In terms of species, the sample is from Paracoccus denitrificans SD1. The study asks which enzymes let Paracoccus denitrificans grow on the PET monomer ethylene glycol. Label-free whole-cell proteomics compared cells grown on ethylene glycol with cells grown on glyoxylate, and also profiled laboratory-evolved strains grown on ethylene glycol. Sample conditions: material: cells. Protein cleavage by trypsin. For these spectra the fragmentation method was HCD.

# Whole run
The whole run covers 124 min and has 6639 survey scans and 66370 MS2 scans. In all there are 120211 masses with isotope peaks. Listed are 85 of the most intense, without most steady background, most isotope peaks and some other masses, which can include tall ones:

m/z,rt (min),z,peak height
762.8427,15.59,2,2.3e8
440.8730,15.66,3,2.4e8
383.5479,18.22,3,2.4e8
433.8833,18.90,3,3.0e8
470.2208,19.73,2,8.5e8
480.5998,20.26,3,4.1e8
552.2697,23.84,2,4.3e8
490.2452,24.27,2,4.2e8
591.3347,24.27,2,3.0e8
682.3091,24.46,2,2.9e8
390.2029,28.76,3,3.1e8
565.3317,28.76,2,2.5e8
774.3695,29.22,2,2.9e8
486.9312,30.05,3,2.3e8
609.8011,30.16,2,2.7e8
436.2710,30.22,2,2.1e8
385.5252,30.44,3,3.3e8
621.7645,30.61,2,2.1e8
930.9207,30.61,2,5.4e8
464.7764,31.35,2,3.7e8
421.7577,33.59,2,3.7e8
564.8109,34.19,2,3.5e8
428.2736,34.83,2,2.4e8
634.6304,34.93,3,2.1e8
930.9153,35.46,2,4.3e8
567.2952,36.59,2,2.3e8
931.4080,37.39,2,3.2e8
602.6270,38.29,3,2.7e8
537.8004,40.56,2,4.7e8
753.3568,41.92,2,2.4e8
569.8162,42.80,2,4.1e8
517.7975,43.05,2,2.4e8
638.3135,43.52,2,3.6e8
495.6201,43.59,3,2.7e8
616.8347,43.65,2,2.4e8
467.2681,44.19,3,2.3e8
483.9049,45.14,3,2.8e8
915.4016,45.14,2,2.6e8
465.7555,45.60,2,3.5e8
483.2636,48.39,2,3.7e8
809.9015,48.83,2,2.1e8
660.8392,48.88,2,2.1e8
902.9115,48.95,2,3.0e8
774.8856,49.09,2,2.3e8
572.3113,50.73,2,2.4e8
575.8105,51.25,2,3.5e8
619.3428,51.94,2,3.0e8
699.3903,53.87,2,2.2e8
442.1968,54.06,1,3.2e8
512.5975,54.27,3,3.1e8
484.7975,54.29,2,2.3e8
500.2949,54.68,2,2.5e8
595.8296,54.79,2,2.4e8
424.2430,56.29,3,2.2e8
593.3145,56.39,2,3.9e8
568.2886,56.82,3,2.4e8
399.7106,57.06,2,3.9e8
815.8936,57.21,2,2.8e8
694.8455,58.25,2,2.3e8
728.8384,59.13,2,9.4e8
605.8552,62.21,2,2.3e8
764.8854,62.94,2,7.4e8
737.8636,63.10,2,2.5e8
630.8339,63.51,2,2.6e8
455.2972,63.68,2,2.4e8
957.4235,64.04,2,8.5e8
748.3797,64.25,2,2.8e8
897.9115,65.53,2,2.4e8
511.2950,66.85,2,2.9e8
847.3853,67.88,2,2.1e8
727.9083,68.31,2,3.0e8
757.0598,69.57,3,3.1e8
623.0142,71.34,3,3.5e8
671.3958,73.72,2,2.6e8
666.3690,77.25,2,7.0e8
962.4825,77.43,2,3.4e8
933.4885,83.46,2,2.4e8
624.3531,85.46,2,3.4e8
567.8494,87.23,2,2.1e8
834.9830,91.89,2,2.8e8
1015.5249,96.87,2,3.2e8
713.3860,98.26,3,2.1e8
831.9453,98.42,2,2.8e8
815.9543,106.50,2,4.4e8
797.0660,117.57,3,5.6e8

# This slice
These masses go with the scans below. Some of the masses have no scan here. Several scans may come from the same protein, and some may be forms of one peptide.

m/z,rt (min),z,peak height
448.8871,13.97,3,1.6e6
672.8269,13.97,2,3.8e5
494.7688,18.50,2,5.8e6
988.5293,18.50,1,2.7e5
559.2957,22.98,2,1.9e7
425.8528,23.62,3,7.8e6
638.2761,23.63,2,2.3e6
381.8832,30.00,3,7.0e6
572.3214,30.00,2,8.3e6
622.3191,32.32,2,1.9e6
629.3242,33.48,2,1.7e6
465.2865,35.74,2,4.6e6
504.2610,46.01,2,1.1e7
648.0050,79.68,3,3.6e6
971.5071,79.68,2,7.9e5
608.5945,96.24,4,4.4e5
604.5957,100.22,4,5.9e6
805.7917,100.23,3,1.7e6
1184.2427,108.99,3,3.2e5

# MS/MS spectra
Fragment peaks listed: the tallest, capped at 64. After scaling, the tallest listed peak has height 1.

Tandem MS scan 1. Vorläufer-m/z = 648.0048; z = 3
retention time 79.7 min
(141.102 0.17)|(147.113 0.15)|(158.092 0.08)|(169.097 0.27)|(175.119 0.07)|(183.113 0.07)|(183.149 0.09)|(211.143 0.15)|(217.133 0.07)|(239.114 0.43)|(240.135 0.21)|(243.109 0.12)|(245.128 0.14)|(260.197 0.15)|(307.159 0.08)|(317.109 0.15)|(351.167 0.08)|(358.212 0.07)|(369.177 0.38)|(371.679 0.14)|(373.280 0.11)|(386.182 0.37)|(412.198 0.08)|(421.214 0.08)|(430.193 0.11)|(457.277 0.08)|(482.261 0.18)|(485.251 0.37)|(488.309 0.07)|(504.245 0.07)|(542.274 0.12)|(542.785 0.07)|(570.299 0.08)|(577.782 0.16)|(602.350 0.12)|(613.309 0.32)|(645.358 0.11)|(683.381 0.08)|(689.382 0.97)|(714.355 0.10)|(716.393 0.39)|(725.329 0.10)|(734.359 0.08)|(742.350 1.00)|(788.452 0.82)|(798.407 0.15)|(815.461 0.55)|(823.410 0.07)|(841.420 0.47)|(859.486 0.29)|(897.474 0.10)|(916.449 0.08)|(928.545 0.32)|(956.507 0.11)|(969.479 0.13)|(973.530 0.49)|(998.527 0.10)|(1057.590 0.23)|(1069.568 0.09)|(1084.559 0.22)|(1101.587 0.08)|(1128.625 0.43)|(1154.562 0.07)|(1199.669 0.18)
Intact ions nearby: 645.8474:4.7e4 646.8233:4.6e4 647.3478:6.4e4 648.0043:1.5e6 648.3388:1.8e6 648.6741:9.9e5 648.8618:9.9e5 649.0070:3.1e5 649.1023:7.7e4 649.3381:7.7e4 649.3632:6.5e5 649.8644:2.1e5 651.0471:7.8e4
Peak annotations: y_1 at 147.113, y_2 at 260.197, y_3 at 373.280, y_4 at 488.309, y_5 at 602.350, y_6 at 689.382, y_7 at 788.452, y_8 at 859.486, y_9 at 973.530, y_10 at 1101.587, b_2 at 239.114, b_3 at 386.182, b_4 at 485.251, b_5 at 613.309, b_5^2 at 307.159, b_6 at 742.350, b_6^2 at 371.679, b_7 at 841.420, b_7^2 at 421.214, b_8 at 969.479, b_10 at 1154.562, b_10^2 at 577.782, y_9-17 at 956.507, y_10-17 at 1084.559, y_10-17^2 at 542.785, b_6-17 at 725.329, b_7-18 at 823.410, a_6 at 714.355, internal QN at 243.109, internal SND at 317.109, internal SNDL at 430.193, internal FVQE at 504.245
Putative IDs: {"THFVQEVQNAVSNDLLK": 0.99}
Protein: Band 7 protein (Pden_4673, A1BB40)

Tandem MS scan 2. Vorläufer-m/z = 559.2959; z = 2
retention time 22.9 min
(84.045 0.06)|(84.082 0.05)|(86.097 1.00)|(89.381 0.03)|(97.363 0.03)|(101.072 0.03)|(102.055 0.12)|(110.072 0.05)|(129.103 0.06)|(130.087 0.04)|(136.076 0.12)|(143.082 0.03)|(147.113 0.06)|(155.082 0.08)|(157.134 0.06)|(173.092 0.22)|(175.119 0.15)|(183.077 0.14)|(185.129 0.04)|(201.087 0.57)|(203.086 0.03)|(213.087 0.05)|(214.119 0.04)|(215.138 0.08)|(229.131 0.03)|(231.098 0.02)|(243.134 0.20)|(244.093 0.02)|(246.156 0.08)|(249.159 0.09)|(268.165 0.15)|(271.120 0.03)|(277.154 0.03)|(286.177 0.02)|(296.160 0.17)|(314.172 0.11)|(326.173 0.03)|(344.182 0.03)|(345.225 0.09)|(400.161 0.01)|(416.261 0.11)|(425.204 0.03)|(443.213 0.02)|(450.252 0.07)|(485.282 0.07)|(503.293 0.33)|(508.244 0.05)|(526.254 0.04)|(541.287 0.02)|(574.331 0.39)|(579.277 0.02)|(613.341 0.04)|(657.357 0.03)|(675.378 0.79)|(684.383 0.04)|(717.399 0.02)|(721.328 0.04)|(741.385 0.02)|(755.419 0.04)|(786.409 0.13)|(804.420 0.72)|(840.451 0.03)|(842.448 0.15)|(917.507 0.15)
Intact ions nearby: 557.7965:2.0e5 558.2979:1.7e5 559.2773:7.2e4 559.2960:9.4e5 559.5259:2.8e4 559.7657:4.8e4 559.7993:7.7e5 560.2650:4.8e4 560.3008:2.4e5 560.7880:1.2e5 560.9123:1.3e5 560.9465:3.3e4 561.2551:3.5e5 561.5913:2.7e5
Peak annotations: y_1 at 175.119, y_2 at 246.156, y_3 at 345.225, y_4 at 416.261, y_5 at 503.293, y_6 at 574.331, y_7 at 675.378, y_8 at 804.420, y_9 at 917.507, b_2 at 201.087, b_3 at 314.172, b_4 at 443.213, y_2-17 at 229.131, y_5-18 at 485.282, y_8-18 at 786.409, y_9-18^2 at 450.252, b_2-18 at 183.077, b_3-18 at 296.160, b_4-18 at 425.204, b_5-18 at 526.254, a_1 at 102.055, a_2 at 173.092, a_3 at 286.177, internal AI-28 at 157.134, internal AI at 185.129, internal ET-18 at 213.087, internal IE-28 at 215.138, internal ET at 231.098, internal IE at 243.134, internal IET-18 at 326.173, internal IET at 344.182, E-18 immonium at 84.045, L/I immonium at 86.097
Putative IDs: {"EAIETASAVAR": 0.99}
Protein: Band 7 protein (Pden_4673, A1BB40)

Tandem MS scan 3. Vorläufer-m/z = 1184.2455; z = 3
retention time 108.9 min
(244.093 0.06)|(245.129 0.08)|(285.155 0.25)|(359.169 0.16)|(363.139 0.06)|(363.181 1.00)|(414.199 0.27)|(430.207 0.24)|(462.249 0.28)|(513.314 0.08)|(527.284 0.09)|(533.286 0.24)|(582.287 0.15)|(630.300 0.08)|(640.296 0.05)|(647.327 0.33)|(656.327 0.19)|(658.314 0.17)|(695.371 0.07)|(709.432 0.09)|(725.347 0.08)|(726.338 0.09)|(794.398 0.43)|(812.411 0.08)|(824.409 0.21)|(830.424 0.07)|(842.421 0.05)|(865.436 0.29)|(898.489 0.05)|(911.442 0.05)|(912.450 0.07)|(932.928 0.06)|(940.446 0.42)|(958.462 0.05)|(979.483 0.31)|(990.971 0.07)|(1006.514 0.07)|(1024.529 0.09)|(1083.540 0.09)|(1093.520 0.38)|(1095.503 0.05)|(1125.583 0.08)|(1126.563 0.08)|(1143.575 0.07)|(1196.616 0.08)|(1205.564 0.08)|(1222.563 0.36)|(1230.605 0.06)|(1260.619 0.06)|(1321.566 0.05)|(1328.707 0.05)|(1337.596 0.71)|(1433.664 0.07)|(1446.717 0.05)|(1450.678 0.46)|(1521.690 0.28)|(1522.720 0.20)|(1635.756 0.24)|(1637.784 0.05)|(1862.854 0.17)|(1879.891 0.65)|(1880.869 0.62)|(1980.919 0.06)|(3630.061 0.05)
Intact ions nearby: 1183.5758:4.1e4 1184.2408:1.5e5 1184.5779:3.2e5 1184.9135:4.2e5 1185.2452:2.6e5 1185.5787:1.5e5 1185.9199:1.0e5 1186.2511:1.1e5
Peak annotations: y_3 at 363.181, y_4 at 462.249, y_5 at 533.286, y_6 at 647.327, y_7 at 794.398, y_8 at 865.436, y_9 at 979.483, y_10 at 1093.520, y_11 at 1222.563, y_12 at 1337.596, y_13 at 1450.678, y_14 at 1521.690, y_15 at 1635.756, y_17 at 1879.891, y_17^2 at 940.446, y_18 at 1980.919, y_18^2 at 990.971, b_3 at 285.155, b_4 at 414.199, b_5 at 527.284, b_6 at 656.327, b_8 at 842.421, b_11 at 1143.575, y_6-17 at 630.300, y_13-17 at 1433.664, y_17-17 at 1862.854, b_7-18 at 725.347, b_7-17 at 726.338, b_8-18 at 824.409, b_9-18 at 911.442, b_10-18 at 1024.529, b_11-18 at 1125.583, b_11-17 at 1126.563, b_12-18 at 1196.616, internal DQ at 244.093, internal PF at 245.129, internal PFN at 359.169, internal PFNA at 430.207
Putative IDs: {"NGLELESVSLTALDQTPFNALDENNAFNAVGMR": 0.99}
Protein: Band 7 protein (Pden_4673, A1BB40)
Apparently also in the isolation window: TYIVDFDLGLFGSDDPVPQLR, charge 2, m/z 1184.10; its peaks: y_4 at 513.314, y_6 at 709.432, y_10 at 1083.540, y_11 at 1230.605

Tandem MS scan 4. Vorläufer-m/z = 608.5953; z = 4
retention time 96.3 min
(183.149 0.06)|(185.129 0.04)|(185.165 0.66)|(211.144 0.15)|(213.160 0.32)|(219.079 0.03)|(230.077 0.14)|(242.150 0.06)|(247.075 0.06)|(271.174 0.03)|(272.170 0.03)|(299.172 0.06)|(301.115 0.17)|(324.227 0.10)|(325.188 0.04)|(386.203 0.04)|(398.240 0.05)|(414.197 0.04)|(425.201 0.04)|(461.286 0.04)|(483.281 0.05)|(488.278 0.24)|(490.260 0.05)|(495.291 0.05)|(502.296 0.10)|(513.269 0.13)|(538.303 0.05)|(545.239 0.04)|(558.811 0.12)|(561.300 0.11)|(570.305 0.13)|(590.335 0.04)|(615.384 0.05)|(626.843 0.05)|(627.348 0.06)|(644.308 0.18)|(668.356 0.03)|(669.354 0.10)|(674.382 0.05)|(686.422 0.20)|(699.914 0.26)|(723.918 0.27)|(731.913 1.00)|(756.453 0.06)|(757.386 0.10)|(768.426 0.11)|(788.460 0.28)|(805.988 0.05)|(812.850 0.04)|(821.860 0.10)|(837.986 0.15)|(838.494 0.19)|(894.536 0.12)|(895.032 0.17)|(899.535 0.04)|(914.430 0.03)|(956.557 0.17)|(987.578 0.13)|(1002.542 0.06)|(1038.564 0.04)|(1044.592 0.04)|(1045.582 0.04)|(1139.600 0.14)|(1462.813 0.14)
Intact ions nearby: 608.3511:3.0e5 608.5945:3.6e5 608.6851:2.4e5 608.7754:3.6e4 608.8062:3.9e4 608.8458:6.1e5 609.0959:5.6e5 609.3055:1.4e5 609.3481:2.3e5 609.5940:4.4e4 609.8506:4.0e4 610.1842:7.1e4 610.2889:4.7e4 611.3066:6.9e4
Peak annotations: y_8 at 1002.542, y_9 at 1139.600, y_9^2 at 570.305, y_10^2 at 626.843, y_12 at 1462.813, y_12^2 at 731.913, y_12^3 at 488.278, y_13^2 at 788.460, y_14^2 at 837.986, y_15^2 at 894.536, y_19^2 at 1044.592, b_2 at 213.160, b_7 at 644.308, b_8 at 757.386, y_9-64^2 at 538.303, y_9-18^2 at 561.300, y_11-18^2 at 674.382, y_12-64^2 at 699.914, y_13-64^2 at 756.453, y_14-64^2 at 805.988, a_2 at 185.165, internal IP-28 at 183.149, internal AI at 185.129, internal IP at 211.144, internal MD-28 at 219.079, internal DGG at 230.077, internal GAI at 242.150, internal MD at 247.075, internal GGAI at 299.172, internal DGGA at 301.115, internal IPL at 324.227, internal PLLH at 461.286, y_10^2+i at 627.348, y_14^2+i at 838.494, y_15^2+i at 895.032
Putative IDs: {"VIMDGGAIVIPLLHEIRPVNM[Oxidation]K": 0.90}
Protein: Band 7 protein (Pden_4673, A1BB40)

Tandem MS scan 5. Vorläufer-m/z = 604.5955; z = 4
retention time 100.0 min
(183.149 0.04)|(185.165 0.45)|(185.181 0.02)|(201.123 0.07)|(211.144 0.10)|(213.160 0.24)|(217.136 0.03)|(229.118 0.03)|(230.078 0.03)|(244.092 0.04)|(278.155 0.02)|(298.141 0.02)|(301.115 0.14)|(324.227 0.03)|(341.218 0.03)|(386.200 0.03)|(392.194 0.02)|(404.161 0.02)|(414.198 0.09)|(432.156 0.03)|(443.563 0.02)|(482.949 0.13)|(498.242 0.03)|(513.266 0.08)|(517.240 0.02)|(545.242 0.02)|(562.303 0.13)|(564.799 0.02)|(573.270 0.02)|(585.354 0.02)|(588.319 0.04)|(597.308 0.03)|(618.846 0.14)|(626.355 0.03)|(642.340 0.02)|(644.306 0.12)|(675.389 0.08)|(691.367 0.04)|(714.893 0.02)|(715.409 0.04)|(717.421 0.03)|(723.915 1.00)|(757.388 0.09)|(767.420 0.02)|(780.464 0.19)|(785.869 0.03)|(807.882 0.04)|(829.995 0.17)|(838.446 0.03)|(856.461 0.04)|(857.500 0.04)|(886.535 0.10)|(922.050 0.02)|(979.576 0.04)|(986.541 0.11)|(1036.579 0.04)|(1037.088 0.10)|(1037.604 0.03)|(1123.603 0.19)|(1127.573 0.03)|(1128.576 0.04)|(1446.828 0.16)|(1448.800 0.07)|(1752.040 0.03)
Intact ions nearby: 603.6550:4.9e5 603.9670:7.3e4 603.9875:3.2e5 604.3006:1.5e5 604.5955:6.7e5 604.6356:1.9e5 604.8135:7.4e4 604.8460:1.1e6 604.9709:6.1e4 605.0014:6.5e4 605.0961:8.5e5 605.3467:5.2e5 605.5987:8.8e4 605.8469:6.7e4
Against scan 4, this peptide measures about 16.00 Da lighter. Shared peaks include that scan's b_2, b_7 and b_8. Shifted by that mass, divided by the ion's charge: that scan's y_8 to 986.541, y_9 to 1123.603, y_9^2 to 562.303, y_10^2 to 618.846, y_12 to 1446.828.
Peak annotations: y_2 at 278.155, y_3 at 392.194, y_5 at 588.319, y_7 at 857.500, y_8 at 986.541, y_9 at 1123.603, y_9^2 at 562.303, y_10^2 at 618.846, y_11^2 at 675.389, y_12 at 1446.828, y_12^2 at 723.915, y_12^3 at 482.949, y_13^2 at 780.464, y_14^2 at 829.995, y_15^2 at 886.535, y_16^2 at 922.050, y_19^2 at 1036.579, b_2 at 213.160, b_6 at 573.270, b_7 at 644.306, b_8 at 757.388, b_9 at 856.461, b_14^2 at 715.409, b_5-18 at 498.242, b_9-18 at 838.446, a_2 at 185.165, internal IP-28 at 183.149, internal IP at 211.144, internal DGG at 230.078, internal DGGA at 301.115, internal IPL at 324.227, internal GAIV at 341.218
Putative IDs: {"VIMDGGAIVIPLLHEIRPVNMK": 0.99}
Protein: Band 7 protein (Pden_4673, A1BB40)

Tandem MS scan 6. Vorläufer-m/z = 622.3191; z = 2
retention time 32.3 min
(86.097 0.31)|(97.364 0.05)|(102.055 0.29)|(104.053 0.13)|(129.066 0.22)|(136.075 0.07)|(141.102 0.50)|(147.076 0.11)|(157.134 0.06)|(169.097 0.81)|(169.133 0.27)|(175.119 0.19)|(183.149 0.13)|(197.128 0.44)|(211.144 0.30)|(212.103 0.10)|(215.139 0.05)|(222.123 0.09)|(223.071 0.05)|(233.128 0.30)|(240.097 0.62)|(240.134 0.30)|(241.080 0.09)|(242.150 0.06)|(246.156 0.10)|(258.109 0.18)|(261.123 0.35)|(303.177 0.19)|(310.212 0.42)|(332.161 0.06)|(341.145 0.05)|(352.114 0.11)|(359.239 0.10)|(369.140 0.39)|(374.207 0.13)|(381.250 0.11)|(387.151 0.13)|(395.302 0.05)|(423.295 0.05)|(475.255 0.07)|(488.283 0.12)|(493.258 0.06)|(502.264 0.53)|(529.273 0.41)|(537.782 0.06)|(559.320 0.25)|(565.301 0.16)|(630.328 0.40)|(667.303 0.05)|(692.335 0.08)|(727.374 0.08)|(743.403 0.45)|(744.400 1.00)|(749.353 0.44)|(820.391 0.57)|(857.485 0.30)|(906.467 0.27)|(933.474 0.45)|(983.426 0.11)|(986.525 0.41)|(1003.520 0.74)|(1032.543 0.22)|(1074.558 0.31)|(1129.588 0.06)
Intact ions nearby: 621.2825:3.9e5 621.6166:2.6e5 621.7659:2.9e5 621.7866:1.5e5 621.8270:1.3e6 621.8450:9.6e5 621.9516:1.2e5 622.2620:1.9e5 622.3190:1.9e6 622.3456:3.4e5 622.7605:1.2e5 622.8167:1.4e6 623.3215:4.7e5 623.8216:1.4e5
Peak annotations: y_1 at 175.119, y_2 at 246.156, y_3 at 359.239, y_4 at 488.283, y_5 at 559.320, y_7 at 744.400, y_8 at 857.485, y_9 at 986.525, b_2 at 258.109, b_3 at 387.151, y_7-17 at 727.374, b_2-18 at 240.097, b_2-17 at 241.080, b_3-18 at 369.140, b_6-18 at 667.303, a_1 at 102.055, L/I immonium at 86.097
Putative IDs: {"EQEINAAEIAR": 0.99}
Protein: Band 7 protein (Pden_4673, A1BB40)
Apparently also in the isolation window: APAPYLTPEQR, charge 2, m/z 621.83; its peaks: b_2 at 169.097, b_3 at 240.134, y_2 at 303.177, y_4 at 529.273, y_6 at 743.403, y_7 at 906.467, y_8 at 1003.520, y_9 at 1074.558

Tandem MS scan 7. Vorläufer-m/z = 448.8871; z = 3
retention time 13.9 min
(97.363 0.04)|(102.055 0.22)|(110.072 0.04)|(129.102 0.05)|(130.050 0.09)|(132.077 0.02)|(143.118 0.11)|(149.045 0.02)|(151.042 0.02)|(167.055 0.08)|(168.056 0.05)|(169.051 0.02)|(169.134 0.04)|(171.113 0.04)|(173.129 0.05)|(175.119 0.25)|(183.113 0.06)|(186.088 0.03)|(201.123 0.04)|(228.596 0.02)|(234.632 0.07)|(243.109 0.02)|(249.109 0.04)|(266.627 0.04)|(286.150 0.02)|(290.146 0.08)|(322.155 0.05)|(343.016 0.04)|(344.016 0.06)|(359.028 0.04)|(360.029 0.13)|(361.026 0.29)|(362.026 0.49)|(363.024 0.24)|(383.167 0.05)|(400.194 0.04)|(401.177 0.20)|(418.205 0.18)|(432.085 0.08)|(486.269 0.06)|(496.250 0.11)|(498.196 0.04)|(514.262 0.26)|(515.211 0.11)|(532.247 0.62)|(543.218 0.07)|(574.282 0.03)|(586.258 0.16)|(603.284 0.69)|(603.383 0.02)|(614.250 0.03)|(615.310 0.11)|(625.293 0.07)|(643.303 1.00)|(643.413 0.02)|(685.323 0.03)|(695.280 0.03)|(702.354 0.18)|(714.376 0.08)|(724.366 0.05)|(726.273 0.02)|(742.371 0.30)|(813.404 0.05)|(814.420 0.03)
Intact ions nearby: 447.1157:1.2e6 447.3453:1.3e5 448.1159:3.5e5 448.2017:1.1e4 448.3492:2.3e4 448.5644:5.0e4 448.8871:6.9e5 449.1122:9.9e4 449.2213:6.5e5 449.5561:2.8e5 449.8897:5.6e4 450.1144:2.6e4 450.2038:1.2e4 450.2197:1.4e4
Peak annotations: y_1 at 175.119, y_2 at 290.146, y_3 at 418.205, y_4 at 532.247, y_4^2 at 266.627, y_5 at 603.284, y_6 at 702.354, b_2 at 286.150, b_3 at 401.177, b_4 at 514.262, b_5 at 643.303, b_5^2 at 322.155, b_6 at 742.371, b_7 at 813.404, y_3-18 at 400.194, y_5-17 at 586.258, y_6-17 at 685.323, b_3-18 at 383.167, b_4-18 at 496.250, b_5-18 at 625.293, b_6-18 at 724.366, a_1 at 102.055, a_4 at 486.269, a_5 at 615.310, a_6 at 714.376, internal VA-28 at 143.118, internal VA at 171.113, internal AN at 186.088, internal NQ at 243.109
Putative IDs: {"ERDIEVANQDR": 0.99}
Protein: Band 7 protein (Pden_4673, A1BB40)

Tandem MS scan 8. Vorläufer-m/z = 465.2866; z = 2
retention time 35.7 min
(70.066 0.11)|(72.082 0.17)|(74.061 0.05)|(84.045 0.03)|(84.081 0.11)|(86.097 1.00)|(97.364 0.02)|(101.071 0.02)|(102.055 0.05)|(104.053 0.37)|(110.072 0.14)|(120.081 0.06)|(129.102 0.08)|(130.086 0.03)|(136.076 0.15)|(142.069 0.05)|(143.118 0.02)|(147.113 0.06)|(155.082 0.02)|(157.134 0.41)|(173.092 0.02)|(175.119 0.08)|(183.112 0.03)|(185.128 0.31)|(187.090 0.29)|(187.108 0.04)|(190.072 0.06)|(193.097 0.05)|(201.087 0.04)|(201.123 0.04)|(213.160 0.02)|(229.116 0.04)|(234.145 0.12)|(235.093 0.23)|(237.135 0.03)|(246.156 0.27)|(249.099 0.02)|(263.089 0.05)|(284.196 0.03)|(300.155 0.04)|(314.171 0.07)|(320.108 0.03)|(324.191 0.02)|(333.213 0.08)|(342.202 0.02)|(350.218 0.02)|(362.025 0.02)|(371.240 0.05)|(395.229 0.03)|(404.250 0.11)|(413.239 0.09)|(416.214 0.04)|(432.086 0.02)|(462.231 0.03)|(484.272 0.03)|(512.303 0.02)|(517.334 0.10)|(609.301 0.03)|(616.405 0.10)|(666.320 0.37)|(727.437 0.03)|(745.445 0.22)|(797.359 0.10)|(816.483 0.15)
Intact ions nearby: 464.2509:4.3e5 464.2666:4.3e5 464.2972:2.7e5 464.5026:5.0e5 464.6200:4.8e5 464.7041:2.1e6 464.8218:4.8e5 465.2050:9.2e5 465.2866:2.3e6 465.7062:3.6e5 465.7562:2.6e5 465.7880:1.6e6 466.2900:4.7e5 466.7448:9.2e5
Peak annotations: y_1 at 147.113, y_2 at 234.145, y_3 at 333.213, y_4 at 404.250, y_5 at 517.334, y_6 at 616.405, y_7 at 745.445, y_8 at 816.483, b_2 at 185.128, b_3 at 314.171, b_4 at 413.239, y_1-18 at 129.102, y_1-17 at 130.086, y_7-18 at 727.437, b_4-18 at 395.229, a_2 at 157.134, internal AE-28 at 173.092, internal VS at 187.108, internal AE at 201.087, internal EV-28 at 201.123, internal VI at 213.160, internal EV at 229.116, internal VIA at 284.196, internal AEV at 300.155, internal EVI-18 at 324.191, internal EVI at 342.202, V immonium at 72.082, E-18 immonium at 84.045, K-17 immonium at 84.081, L/I immonium at 86.097, E immonium at 102.055
Putative IDs: {"LAEVIAVSK": 0.99}
Protein: Band 7 protein (Pden_4673, A1BB40)
Apparently also in the isolation window: MMGFTDAR, charge 2, m/z 464.70; its peaks: y_1 at 175.119, y_2 at 246.156, b_2 at 263.089, b_3 at 320.108, y_4 at 462.231, y_5 at 609.301, y_6 at 666.320, y_7 at 797.359

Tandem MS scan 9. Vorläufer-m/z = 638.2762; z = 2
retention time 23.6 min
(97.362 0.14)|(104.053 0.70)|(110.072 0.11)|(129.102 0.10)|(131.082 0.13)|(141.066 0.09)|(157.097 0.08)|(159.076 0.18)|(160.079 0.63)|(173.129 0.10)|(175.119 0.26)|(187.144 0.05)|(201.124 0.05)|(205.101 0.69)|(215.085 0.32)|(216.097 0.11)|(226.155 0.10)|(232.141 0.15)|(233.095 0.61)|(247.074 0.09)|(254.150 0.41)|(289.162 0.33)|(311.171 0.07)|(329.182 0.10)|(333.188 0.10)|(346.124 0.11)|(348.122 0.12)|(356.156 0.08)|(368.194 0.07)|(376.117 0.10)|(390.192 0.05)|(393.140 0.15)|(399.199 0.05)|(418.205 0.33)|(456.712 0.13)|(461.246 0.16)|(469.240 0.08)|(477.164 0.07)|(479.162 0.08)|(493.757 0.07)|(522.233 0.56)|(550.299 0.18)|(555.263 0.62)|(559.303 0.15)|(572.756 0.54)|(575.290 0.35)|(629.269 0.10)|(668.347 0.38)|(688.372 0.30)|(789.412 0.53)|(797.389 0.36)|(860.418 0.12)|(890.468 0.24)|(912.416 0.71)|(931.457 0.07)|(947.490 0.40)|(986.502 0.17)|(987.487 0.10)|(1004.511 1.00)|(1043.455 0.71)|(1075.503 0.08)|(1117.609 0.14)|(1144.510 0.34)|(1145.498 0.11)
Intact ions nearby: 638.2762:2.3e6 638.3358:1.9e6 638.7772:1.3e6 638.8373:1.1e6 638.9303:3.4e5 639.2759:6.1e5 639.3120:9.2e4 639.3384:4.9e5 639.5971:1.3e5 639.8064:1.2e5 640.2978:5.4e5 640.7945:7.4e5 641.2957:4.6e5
Peak annotations: y_1 at 175.119, y_2 at 289.162, y_3 at 418.205, y_4 at 555.263, y_5 at 668.347, y_6 at 797.389, y_6^2 at 399.199, y_7 at 912.416, y_7^2 at 456.712, y_8 at 1043.455, y_8^2 at 522.233, y_9 at 1144.510, y_9^2 at 572.756, b_2 at 233.095, b_4 at 479.162, y_6-18^2 at 390.192, b_2-18 at 215.085, b_3-18 at 346.124, a_2 at 205.101, precursor-18^2 at 629.269, internal MD at 247.074, internal TMD at 348.122, internal MDE at 376.117, internal TMDE at 477.164, M immonium at 104.053, H immonium at 110.072
Putative IDs: {"MTMDELHENR": 0.99}
Protein: Band 7 protein (Pden_4673, A1BB40)
Apparently also in the isolation window: GTLGGTTLNQTGR, charge 2, m/z 638.34; its peaks: b_2 at 159.076, y_2 at 232.141, b_4 at 329.182, y_3 at 333.188, y_4 at 461.246, y_5 at 575.290, y_6 at 688.372, y_8 at 890.468, y_9 at 947.490, y_10 at 1004.511

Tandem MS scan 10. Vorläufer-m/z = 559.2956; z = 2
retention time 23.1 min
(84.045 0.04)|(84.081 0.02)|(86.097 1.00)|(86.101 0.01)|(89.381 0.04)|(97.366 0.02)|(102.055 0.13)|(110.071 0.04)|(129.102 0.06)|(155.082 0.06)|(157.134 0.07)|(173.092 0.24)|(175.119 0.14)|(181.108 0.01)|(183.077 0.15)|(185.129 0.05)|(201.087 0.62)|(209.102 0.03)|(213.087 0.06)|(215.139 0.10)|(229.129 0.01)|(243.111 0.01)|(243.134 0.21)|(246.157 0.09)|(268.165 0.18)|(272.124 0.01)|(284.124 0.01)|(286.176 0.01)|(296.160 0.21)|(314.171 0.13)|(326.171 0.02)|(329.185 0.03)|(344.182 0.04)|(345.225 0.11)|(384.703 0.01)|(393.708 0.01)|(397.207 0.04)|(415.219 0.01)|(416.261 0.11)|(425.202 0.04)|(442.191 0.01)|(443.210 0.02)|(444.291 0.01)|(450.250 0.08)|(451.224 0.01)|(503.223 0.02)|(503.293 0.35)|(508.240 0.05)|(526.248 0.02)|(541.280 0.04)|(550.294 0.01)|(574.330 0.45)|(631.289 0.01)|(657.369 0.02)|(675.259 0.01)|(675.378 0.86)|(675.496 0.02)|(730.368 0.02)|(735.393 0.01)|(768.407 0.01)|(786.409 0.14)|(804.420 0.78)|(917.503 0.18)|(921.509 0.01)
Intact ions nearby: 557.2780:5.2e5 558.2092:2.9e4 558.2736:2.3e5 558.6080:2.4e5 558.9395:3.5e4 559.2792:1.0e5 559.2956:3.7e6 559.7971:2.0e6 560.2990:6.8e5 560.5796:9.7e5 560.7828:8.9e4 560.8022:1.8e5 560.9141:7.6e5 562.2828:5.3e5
Same precursor as scan 2 and at about the same time. Recurring here: that scan's y_2, y_3, y_4, y_5, y_6, y_7, y_8 and y_9.
Peak annotations: y_1 at 175.119, y_2 at 246.157, y_3 at 345.225, y_4 at 416.261, y_5 at 503.293, y_6 at 574.330, y_7 at 675.378, y_8 at 804.420, y_9 at 917.503, b_2 at 201.087, b_3 at 314.171, b_4 at 443.210, y_2-17 at 229.129, y_7-18 at 657.369, y_7-18^2 at 329.185, y_8-18 at 786.409, y_8-18^2 at 393.708, y_9-18^2 at 450.250, b_2-18 at 183.077, b_3-18 at 296.160, b_4-18 at 425.202, b_5-18 at 526.248, a_1 at 102.055, a_2 at 173.092, a_3 at 286.176, a_4 at 415.219, precursor-18^2 at 550.294, internal AI-28 at 157.134, internal AI at 185.129, internal IE-28 at 215.139, internal IE at 243.134, internal IET-18 at 326.171, internal IET at 344.182, E-18 immonium at 84.045, L/I immonium at 86.097
Putative IDs: {"EAIETASAVAR": 0.99}
Protein: Band 7 protein (Pden_4673, A1BB40)

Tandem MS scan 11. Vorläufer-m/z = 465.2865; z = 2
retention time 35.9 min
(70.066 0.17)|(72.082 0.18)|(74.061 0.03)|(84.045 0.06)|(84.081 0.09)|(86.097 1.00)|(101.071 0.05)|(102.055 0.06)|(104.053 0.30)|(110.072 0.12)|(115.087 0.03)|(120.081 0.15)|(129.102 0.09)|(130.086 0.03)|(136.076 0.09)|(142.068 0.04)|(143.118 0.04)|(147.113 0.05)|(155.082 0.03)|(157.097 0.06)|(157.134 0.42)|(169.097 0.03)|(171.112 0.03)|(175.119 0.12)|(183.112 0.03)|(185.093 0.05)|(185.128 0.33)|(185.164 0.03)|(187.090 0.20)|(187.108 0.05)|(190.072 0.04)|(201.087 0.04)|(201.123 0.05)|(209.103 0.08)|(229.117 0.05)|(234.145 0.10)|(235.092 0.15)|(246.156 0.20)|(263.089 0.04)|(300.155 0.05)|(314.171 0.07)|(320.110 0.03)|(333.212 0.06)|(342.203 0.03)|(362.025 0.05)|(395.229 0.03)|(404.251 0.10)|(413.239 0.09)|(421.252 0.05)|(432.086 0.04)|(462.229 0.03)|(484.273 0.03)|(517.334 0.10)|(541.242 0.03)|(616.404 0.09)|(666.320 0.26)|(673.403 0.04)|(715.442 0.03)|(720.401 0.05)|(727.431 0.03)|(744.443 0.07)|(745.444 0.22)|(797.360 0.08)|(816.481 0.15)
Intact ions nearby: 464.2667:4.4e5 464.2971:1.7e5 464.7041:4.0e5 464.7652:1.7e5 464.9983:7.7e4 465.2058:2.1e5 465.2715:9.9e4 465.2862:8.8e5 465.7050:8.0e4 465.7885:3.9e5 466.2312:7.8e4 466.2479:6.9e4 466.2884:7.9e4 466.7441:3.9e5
Same precursor as scan 8 and at about the same time. The peaks in common include that scan's y_1, y_2, y_3, y_4, y_5, y_6, y_7 and y_8.
Peak annotations: y_1 at 147.113, y_2 at 234.145, y_3 at 333.212, y_4 at 404.251, y_5 at 517.334, y_6 at 616.404, y_7 at 745.444, y_8 at 816.481, b_2 at 185.128, b_3 at 314.171, b_4 at 413.239, y_1-18 at 129.102, y_1-17 at 130.086, y_7-18 at 727.431, b_4-18 at 395.229, a_2 at 157.134, internal AV-28 at 143.118, internal VS-18 at 169.097, internal AV at 171.112, internal VS at 187.108, internal AE at 201.087, internal EV-28 at 201.123, internal EV at 229.117, internal AEV at 300.155, internal EVI at 342.203, V immonium at 72.082, E-18 immonium at 84.045, K-17 immonium at 84.081, L/I immonium at 86.097, E immonium at 102.055
Putative IDs: {"LAEVIAVSK": 0.99}
Protein: Band 7 protein (Pden_4673, A1BB40)
Apparently also in the isolation window: MMGFTDAR, charge 2, m/z 464.70; its peaks: y_1 at 175.119, y_2 at 246.156, b_2 at 263.089, b_3 at 320.110, y_4 at 462.229, y_6 at 666.320, y_7 at 797.360

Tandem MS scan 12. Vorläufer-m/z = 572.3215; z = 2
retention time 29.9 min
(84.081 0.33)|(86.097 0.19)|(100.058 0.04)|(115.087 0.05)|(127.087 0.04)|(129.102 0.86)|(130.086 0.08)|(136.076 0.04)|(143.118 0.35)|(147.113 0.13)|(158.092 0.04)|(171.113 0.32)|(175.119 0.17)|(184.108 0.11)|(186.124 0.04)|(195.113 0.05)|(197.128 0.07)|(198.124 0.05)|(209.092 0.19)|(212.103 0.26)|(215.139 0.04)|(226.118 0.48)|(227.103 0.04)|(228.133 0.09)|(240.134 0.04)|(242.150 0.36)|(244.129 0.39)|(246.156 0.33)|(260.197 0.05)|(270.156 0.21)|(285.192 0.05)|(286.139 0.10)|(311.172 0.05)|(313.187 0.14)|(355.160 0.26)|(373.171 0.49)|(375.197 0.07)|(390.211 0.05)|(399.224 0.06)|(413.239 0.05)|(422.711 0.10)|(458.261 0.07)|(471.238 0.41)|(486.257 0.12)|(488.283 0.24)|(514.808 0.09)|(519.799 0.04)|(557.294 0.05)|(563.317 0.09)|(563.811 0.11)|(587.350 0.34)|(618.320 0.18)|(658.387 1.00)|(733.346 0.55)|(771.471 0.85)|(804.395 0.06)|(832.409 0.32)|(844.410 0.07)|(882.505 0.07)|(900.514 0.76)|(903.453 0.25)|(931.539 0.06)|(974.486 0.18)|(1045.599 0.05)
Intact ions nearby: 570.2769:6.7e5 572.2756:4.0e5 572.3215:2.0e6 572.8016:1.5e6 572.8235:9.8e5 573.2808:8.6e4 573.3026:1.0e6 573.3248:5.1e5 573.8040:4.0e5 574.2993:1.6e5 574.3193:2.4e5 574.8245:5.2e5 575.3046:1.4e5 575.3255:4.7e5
Peak annotations: y_1 at 175.119, y_2 at 246.156, y_3 at 375.197, y_4 at 488.283, y_5 at 587.350, y_6 at 658.387, y_7 at 771.471, y_8 at 900.514, y_9^2 at 514.808, b_2 at 244.129, b_3 at 373.171, b_4 at 486.257, b_5 at 557.294, y_1-17 at 158.092, y_8-18 at 882.505, b_2-18 at 226.118, b_2-17 at 227.103, b_3-18 at 355.160, a_4 at 458.261, precursor-18^2 at 563.317, precursor-17^2 at 563.811, internal EIAV at 413.239, K-17 immonium at 84.081, L/I immonium at 86.097
Putative IDs: {"DKEIAVIEAR": 0.99}
Protein: Band 7 protein (Pden_4673, A1BB40)
Apparently also in the isolation window: GLAAVDEVQSR, charge 2, m/z 572.80; its peaks: b_2 at 171.113, b_3 at 242.150, b_4 at 313.187, y_3 at 390.211, y_5 at 618.320, y_6 at 733.346, y_8 at 903.453, y_9 at 974.486

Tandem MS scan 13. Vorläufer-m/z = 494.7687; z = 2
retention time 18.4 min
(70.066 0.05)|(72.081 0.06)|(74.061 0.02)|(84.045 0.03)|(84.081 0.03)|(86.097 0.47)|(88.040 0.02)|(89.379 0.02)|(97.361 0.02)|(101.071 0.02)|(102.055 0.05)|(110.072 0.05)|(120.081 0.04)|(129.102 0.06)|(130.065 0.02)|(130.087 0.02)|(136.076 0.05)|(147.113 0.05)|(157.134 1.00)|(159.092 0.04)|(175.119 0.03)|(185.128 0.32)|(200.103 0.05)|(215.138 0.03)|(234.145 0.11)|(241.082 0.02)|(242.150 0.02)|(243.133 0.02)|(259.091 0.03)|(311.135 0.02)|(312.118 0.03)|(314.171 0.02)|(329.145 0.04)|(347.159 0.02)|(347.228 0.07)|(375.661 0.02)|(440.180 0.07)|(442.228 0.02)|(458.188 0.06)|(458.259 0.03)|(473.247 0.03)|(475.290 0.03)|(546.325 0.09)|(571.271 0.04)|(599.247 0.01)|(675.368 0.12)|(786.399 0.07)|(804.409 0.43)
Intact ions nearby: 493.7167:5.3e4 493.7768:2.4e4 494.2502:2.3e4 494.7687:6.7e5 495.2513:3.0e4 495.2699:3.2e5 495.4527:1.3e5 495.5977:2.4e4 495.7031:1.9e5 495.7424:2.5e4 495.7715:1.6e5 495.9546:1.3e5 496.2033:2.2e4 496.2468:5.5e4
Peak annotations: y_1 at 147.113, y_2 at 234.145, y_3 at 347.228, y_4 at 475.290, y_5 at 546.325, y_6 at 675.368, y_7 at 804.409, b_2 at 185.128, b_3 at 314.171, y_1-18 at 129.102, y_1-17 at 130.087, y_4-17 at 458.259, y_7-18 at 786.399, a_2 at 157.134, internal AQ at 200.103, internal IE-28 at 215.138, internal EE-18 at 241.082, internal QI at 242.150, internal IE at 243.133, internal EE at 259.091, internal EAQ-18 at 311.135, internal EAQ at 329.145, internal EAQI at 442.228, internal EEAQ at 458.188, E-18 immonium at 84.045, K-17 immonium at 84.081, L/I immonium at 86.097, Q immonium at 101.071, E immonium at 102.055
Putative IDs: {"AIEEAQISK": 0.99}
Protein: Band 7 protein (Pden_4673, A1BB40)

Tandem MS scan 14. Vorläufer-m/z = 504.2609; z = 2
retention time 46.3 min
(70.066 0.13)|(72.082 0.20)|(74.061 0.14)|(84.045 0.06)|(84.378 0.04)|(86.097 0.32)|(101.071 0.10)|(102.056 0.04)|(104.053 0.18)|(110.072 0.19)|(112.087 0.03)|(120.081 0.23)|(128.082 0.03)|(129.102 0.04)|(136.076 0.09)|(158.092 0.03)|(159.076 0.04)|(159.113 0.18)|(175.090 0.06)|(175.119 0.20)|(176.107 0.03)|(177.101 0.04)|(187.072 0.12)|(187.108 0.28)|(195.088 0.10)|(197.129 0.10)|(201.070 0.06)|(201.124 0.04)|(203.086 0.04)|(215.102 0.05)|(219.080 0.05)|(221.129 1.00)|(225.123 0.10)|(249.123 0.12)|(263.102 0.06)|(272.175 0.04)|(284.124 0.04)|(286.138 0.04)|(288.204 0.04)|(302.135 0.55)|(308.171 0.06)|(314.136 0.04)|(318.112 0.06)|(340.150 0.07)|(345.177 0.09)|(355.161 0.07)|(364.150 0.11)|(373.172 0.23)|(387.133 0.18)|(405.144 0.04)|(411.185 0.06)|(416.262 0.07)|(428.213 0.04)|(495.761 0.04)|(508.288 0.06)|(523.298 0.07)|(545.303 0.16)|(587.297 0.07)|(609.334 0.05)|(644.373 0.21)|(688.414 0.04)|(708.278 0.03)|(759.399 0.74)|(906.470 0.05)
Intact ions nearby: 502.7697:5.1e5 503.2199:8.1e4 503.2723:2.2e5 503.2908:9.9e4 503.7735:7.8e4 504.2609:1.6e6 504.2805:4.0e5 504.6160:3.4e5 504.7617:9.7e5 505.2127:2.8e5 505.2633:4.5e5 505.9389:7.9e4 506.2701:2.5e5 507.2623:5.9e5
Peak annotations: y_1 at 175.119, y_2 at 288.204, y_3 at 416.262, y_4 at 545.303, y_5 at 644.373, y_6 at 759.399, y_7 at 906.470, b_2 at 249.123, b_3 at 364.150, y_1-17 at 158.092, a_1 at 74.061, a_2 at 221.129, internal DV-28 at 187.108, internal DV at 215.102, internal FD at 263.102, V immonium at 72.082, E-18 immonium at 84.045, L/I immonium at 86.097, Q immonium at 101.071, E immonium at 102.056, R-17 immonium at 112.087, F immonium at 120.081
Putative IDs: {"TFDVEQLR": 0.99}
Protein: Band 7 protein (Pden_4673, A1BB40)

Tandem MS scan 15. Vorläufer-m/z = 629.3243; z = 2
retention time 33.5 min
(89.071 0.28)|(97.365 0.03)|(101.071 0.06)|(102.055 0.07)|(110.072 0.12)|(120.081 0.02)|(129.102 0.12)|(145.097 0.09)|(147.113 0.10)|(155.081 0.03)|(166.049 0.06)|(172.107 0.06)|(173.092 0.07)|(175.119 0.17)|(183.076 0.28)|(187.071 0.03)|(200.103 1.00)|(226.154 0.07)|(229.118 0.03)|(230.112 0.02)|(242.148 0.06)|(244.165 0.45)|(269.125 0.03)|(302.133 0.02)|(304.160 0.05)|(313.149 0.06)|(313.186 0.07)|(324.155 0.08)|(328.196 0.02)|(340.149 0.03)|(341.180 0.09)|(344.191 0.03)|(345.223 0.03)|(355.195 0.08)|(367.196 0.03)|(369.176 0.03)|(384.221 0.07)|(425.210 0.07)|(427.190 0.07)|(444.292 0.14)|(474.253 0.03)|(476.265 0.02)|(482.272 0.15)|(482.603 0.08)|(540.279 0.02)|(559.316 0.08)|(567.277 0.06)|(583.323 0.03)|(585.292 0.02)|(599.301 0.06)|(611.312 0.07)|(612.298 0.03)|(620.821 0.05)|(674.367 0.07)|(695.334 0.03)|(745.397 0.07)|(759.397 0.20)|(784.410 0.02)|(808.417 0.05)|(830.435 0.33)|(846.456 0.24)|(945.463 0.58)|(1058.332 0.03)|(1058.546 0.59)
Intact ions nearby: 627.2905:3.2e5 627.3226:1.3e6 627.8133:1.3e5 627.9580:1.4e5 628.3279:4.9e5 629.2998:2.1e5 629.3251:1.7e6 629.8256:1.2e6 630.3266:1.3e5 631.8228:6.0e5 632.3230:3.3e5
Peak annotations: y_1 at 175.119, y_3 at 345.223, y_4 at 444.292, y_5 at 559.316, y_7 at 759.397, y_8 at 830.435, y_9 at 945.463, y_10 at 1058.546, b_2 at 200.103, b_3 at 313.186, y_3-17 at 328.196, y_11-17^2 at 585.292, b_2-17 at 183.076, a_2 at 172.107, internal DA at 187.071, internal ID at 229.118, internal QI at 242.148, Q immonium at 101.071, E immonium at 102.055
Putative IDs: {"AQIDAEADVAVR": 0.99}
Protein: Band 7 protein (Pden_4673, A1BB40)

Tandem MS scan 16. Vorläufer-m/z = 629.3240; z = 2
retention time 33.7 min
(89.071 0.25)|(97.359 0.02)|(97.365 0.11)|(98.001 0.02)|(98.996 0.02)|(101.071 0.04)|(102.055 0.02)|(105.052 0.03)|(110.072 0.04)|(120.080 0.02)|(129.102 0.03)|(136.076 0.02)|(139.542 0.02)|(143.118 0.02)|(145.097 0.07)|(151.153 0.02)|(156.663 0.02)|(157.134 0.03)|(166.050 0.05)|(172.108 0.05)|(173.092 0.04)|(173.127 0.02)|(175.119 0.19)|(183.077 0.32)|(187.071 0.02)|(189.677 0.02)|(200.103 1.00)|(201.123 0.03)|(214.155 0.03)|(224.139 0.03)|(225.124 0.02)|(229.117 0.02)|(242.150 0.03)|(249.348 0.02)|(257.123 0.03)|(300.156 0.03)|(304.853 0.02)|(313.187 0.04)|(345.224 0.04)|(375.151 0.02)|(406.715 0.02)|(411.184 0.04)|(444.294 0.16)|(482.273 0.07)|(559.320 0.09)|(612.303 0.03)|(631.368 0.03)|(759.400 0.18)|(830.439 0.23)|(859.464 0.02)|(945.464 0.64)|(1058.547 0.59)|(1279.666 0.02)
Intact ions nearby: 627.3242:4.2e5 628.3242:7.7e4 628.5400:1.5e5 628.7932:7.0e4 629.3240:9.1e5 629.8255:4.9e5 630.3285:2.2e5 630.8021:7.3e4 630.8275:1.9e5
The same precursor as scan 15 and at about the same time. The peaks in common include scan 15's y_1, y_3, y_4, y_5, y_7, y_8, y_9 and y_10.
Peak annotations: y_1 at 175.119, y_3 at 345.224, y_4 at 444.294, y_5 at 559.320, y_7 at 759.400, y_8 at 830.439, y_9 at 945.464, y_10 at 1058.547, b_2 at 200.103, b_3 at 313.187, y_8-18^2 at 406.715, b_2-17 at 183.077, b_4-17 at 411.184, a_2 at 172.108, internal DA at 187.071, internal ID-28 at 201.123, internal QI-28 at 214.155, internal ID at 229.117, internal QI at 242.150, internal IDA at 300.156, Q immonium at 101.071, E immonium at 102.055
Putative IDs: {"AQIDAEADVAVR": 0.99}
Protein: Band 7 protein (Pden_4673, A1BB40)

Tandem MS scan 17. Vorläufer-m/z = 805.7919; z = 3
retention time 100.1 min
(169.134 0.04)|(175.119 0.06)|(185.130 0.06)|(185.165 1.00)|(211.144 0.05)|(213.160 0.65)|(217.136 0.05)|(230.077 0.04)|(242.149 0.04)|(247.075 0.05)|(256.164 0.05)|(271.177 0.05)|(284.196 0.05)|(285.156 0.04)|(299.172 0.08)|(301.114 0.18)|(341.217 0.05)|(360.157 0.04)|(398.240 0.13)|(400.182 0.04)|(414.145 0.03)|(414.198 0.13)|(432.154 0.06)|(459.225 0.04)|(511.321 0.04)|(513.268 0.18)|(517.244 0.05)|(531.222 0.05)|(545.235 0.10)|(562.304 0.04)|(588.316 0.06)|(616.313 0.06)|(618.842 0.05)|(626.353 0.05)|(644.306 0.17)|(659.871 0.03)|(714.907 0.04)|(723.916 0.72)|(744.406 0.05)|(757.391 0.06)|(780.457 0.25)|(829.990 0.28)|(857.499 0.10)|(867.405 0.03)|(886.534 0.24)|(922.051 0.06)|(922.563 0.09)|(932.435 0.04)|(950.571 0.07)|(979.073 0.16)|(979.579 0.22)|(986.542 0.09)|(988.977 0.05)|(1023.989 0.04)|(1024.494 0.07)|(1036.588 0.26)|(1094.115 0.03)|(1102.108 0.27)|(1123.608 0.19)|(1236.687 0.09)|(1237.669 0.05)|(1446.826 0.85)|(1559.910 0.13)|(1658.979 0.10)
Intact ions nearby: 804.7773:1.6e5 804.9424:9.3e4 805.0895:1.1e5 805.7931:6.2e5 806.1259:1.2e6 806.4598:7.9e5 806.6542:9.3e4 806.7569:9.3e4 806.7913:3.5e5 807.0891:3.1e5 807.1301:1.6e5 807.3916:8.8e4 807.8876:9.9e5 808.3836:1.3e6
The same neutral mass as scan 5, at another charge and at about the same time. Recurring here: scan 5's y_10^2, y_12, y_12^2, y_13^2, y_14^2, y_15^2, y_16^2 and y_19^2.
Peak annotations: y_5 at 588.316, y_7 at 857.499, y_8 at 986.542, y_9 at 1123.608, y_9^2 at 562.304, y_10 at 1236.687, y_10^2 at 618.842, y_12 at 1446.826, y_12^2 at 723.916, y_13 at 1559.910, y_13^2 at 780.457, y_14 at 1658.979, y_14^2 at 829.990, y_15^2 at 886.534, y_16^2 at 922.051, y_17^2 at 950.571, y_18^2 at 979.073, y_19^2 at 1036.588, y_20^2 at 1102.108, b_2 at 213.160, b_4 at 459.225, b_7 at 644.306, b_8 at 757.391, y_12-18^2 at 714.907, a_2 at 185.165, a_7 at 616.313, internal AI at 185.130, internal IP at 211.144, internal DGG at 230.077, internal GAI at 242.149, internal MD at 247.075, internal AIV at 284.196, internal GGAI at 299.172, internal DGGA at 301.114, internal GAIV at 341.217, internal IMD at 360.157, y_18^2+i at 979.579
Putative IDs: {"VIMDGGAIVIPLLHEIRPVNMK": 0.99}
Protein: Band 7 protein (Pden_4673, A1BB40)

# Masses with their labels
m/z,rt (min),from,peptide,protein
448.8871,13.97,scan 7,ERDIEVANQDR,Band 7 protein (A1BB40)
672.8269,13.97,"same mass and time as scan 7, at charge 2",ERDIEVANQDR,Band 7 protein (A1BB40)
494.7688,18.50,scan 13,AIEEAQISK,Band 7 protein (A1BB40)
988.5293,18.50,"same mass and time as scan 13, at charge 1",AIEEAQISK,Band 7 protein (A1BB40)
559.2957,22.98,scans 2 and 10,EAIETASAVAR,Band 7 protein (A1BB40)
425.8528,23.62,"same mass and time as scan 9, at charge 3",MTMDELHENR,Band 7 protein (A1BB40)
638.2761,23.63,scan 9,MTMDELHENR,Band 7 protein (A1BB40)
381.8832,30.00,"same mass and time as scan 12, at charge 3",DKEIAVIEAR,Band 7 protein (A1BB40)
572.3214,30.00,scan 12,DKEIAVIEAR,Band 7 protein (A1BB40)
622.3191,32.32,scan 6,EQEINAAEIAR,Band 7 protein (A1BB40)
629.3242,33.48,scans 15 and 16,AQIDAEADVAVR,Band 7 protein (A1BB40)
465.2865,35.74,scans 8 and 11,LAEVIAVSK,Band 7 protein (A1BB40)
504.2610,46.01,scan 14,TFDVEQLR,Band 7 protein (A1BB40)
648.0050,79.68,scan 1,THFVQEVQNAVSNDLLK,Band 7 protein (A1BB40)
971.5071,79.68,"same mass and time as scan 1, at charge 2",THFVQEVQNAVSNDLLK,Band 7 protein (A1BB40)
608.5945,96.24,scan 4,VIMDGGAIVIPLLHEIRPVNM[Oxidation]K,Band 7 protein (A1BB40)
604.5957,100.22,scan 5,VIMDGGAIVIPLLHEIRPVNMK,Band 7 protein (A1BB40)
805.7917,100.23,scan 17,VIMDGGAIVIPLLHEIRPVNMK,Band 7 protein (A1BB40)
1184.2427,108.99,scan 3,NGLELESVSLTALDQTPFNALDENNAFNAVGMR,Band 7 protein (A1BB40)

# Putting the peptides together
- Scans 1, 2, 3, 4, 5, 6, 7, 8, 9, 10, 11, 12, 13, 14, 15, 16 and 17: 12 peptides of Band 7 protein (Pden_4673, A1BB40). These scans cover residues 47-68, 118-125, 143-202, 204-212, 216-227, 285-295, 298-317, 347-357 and 361-370 of its 560 residues.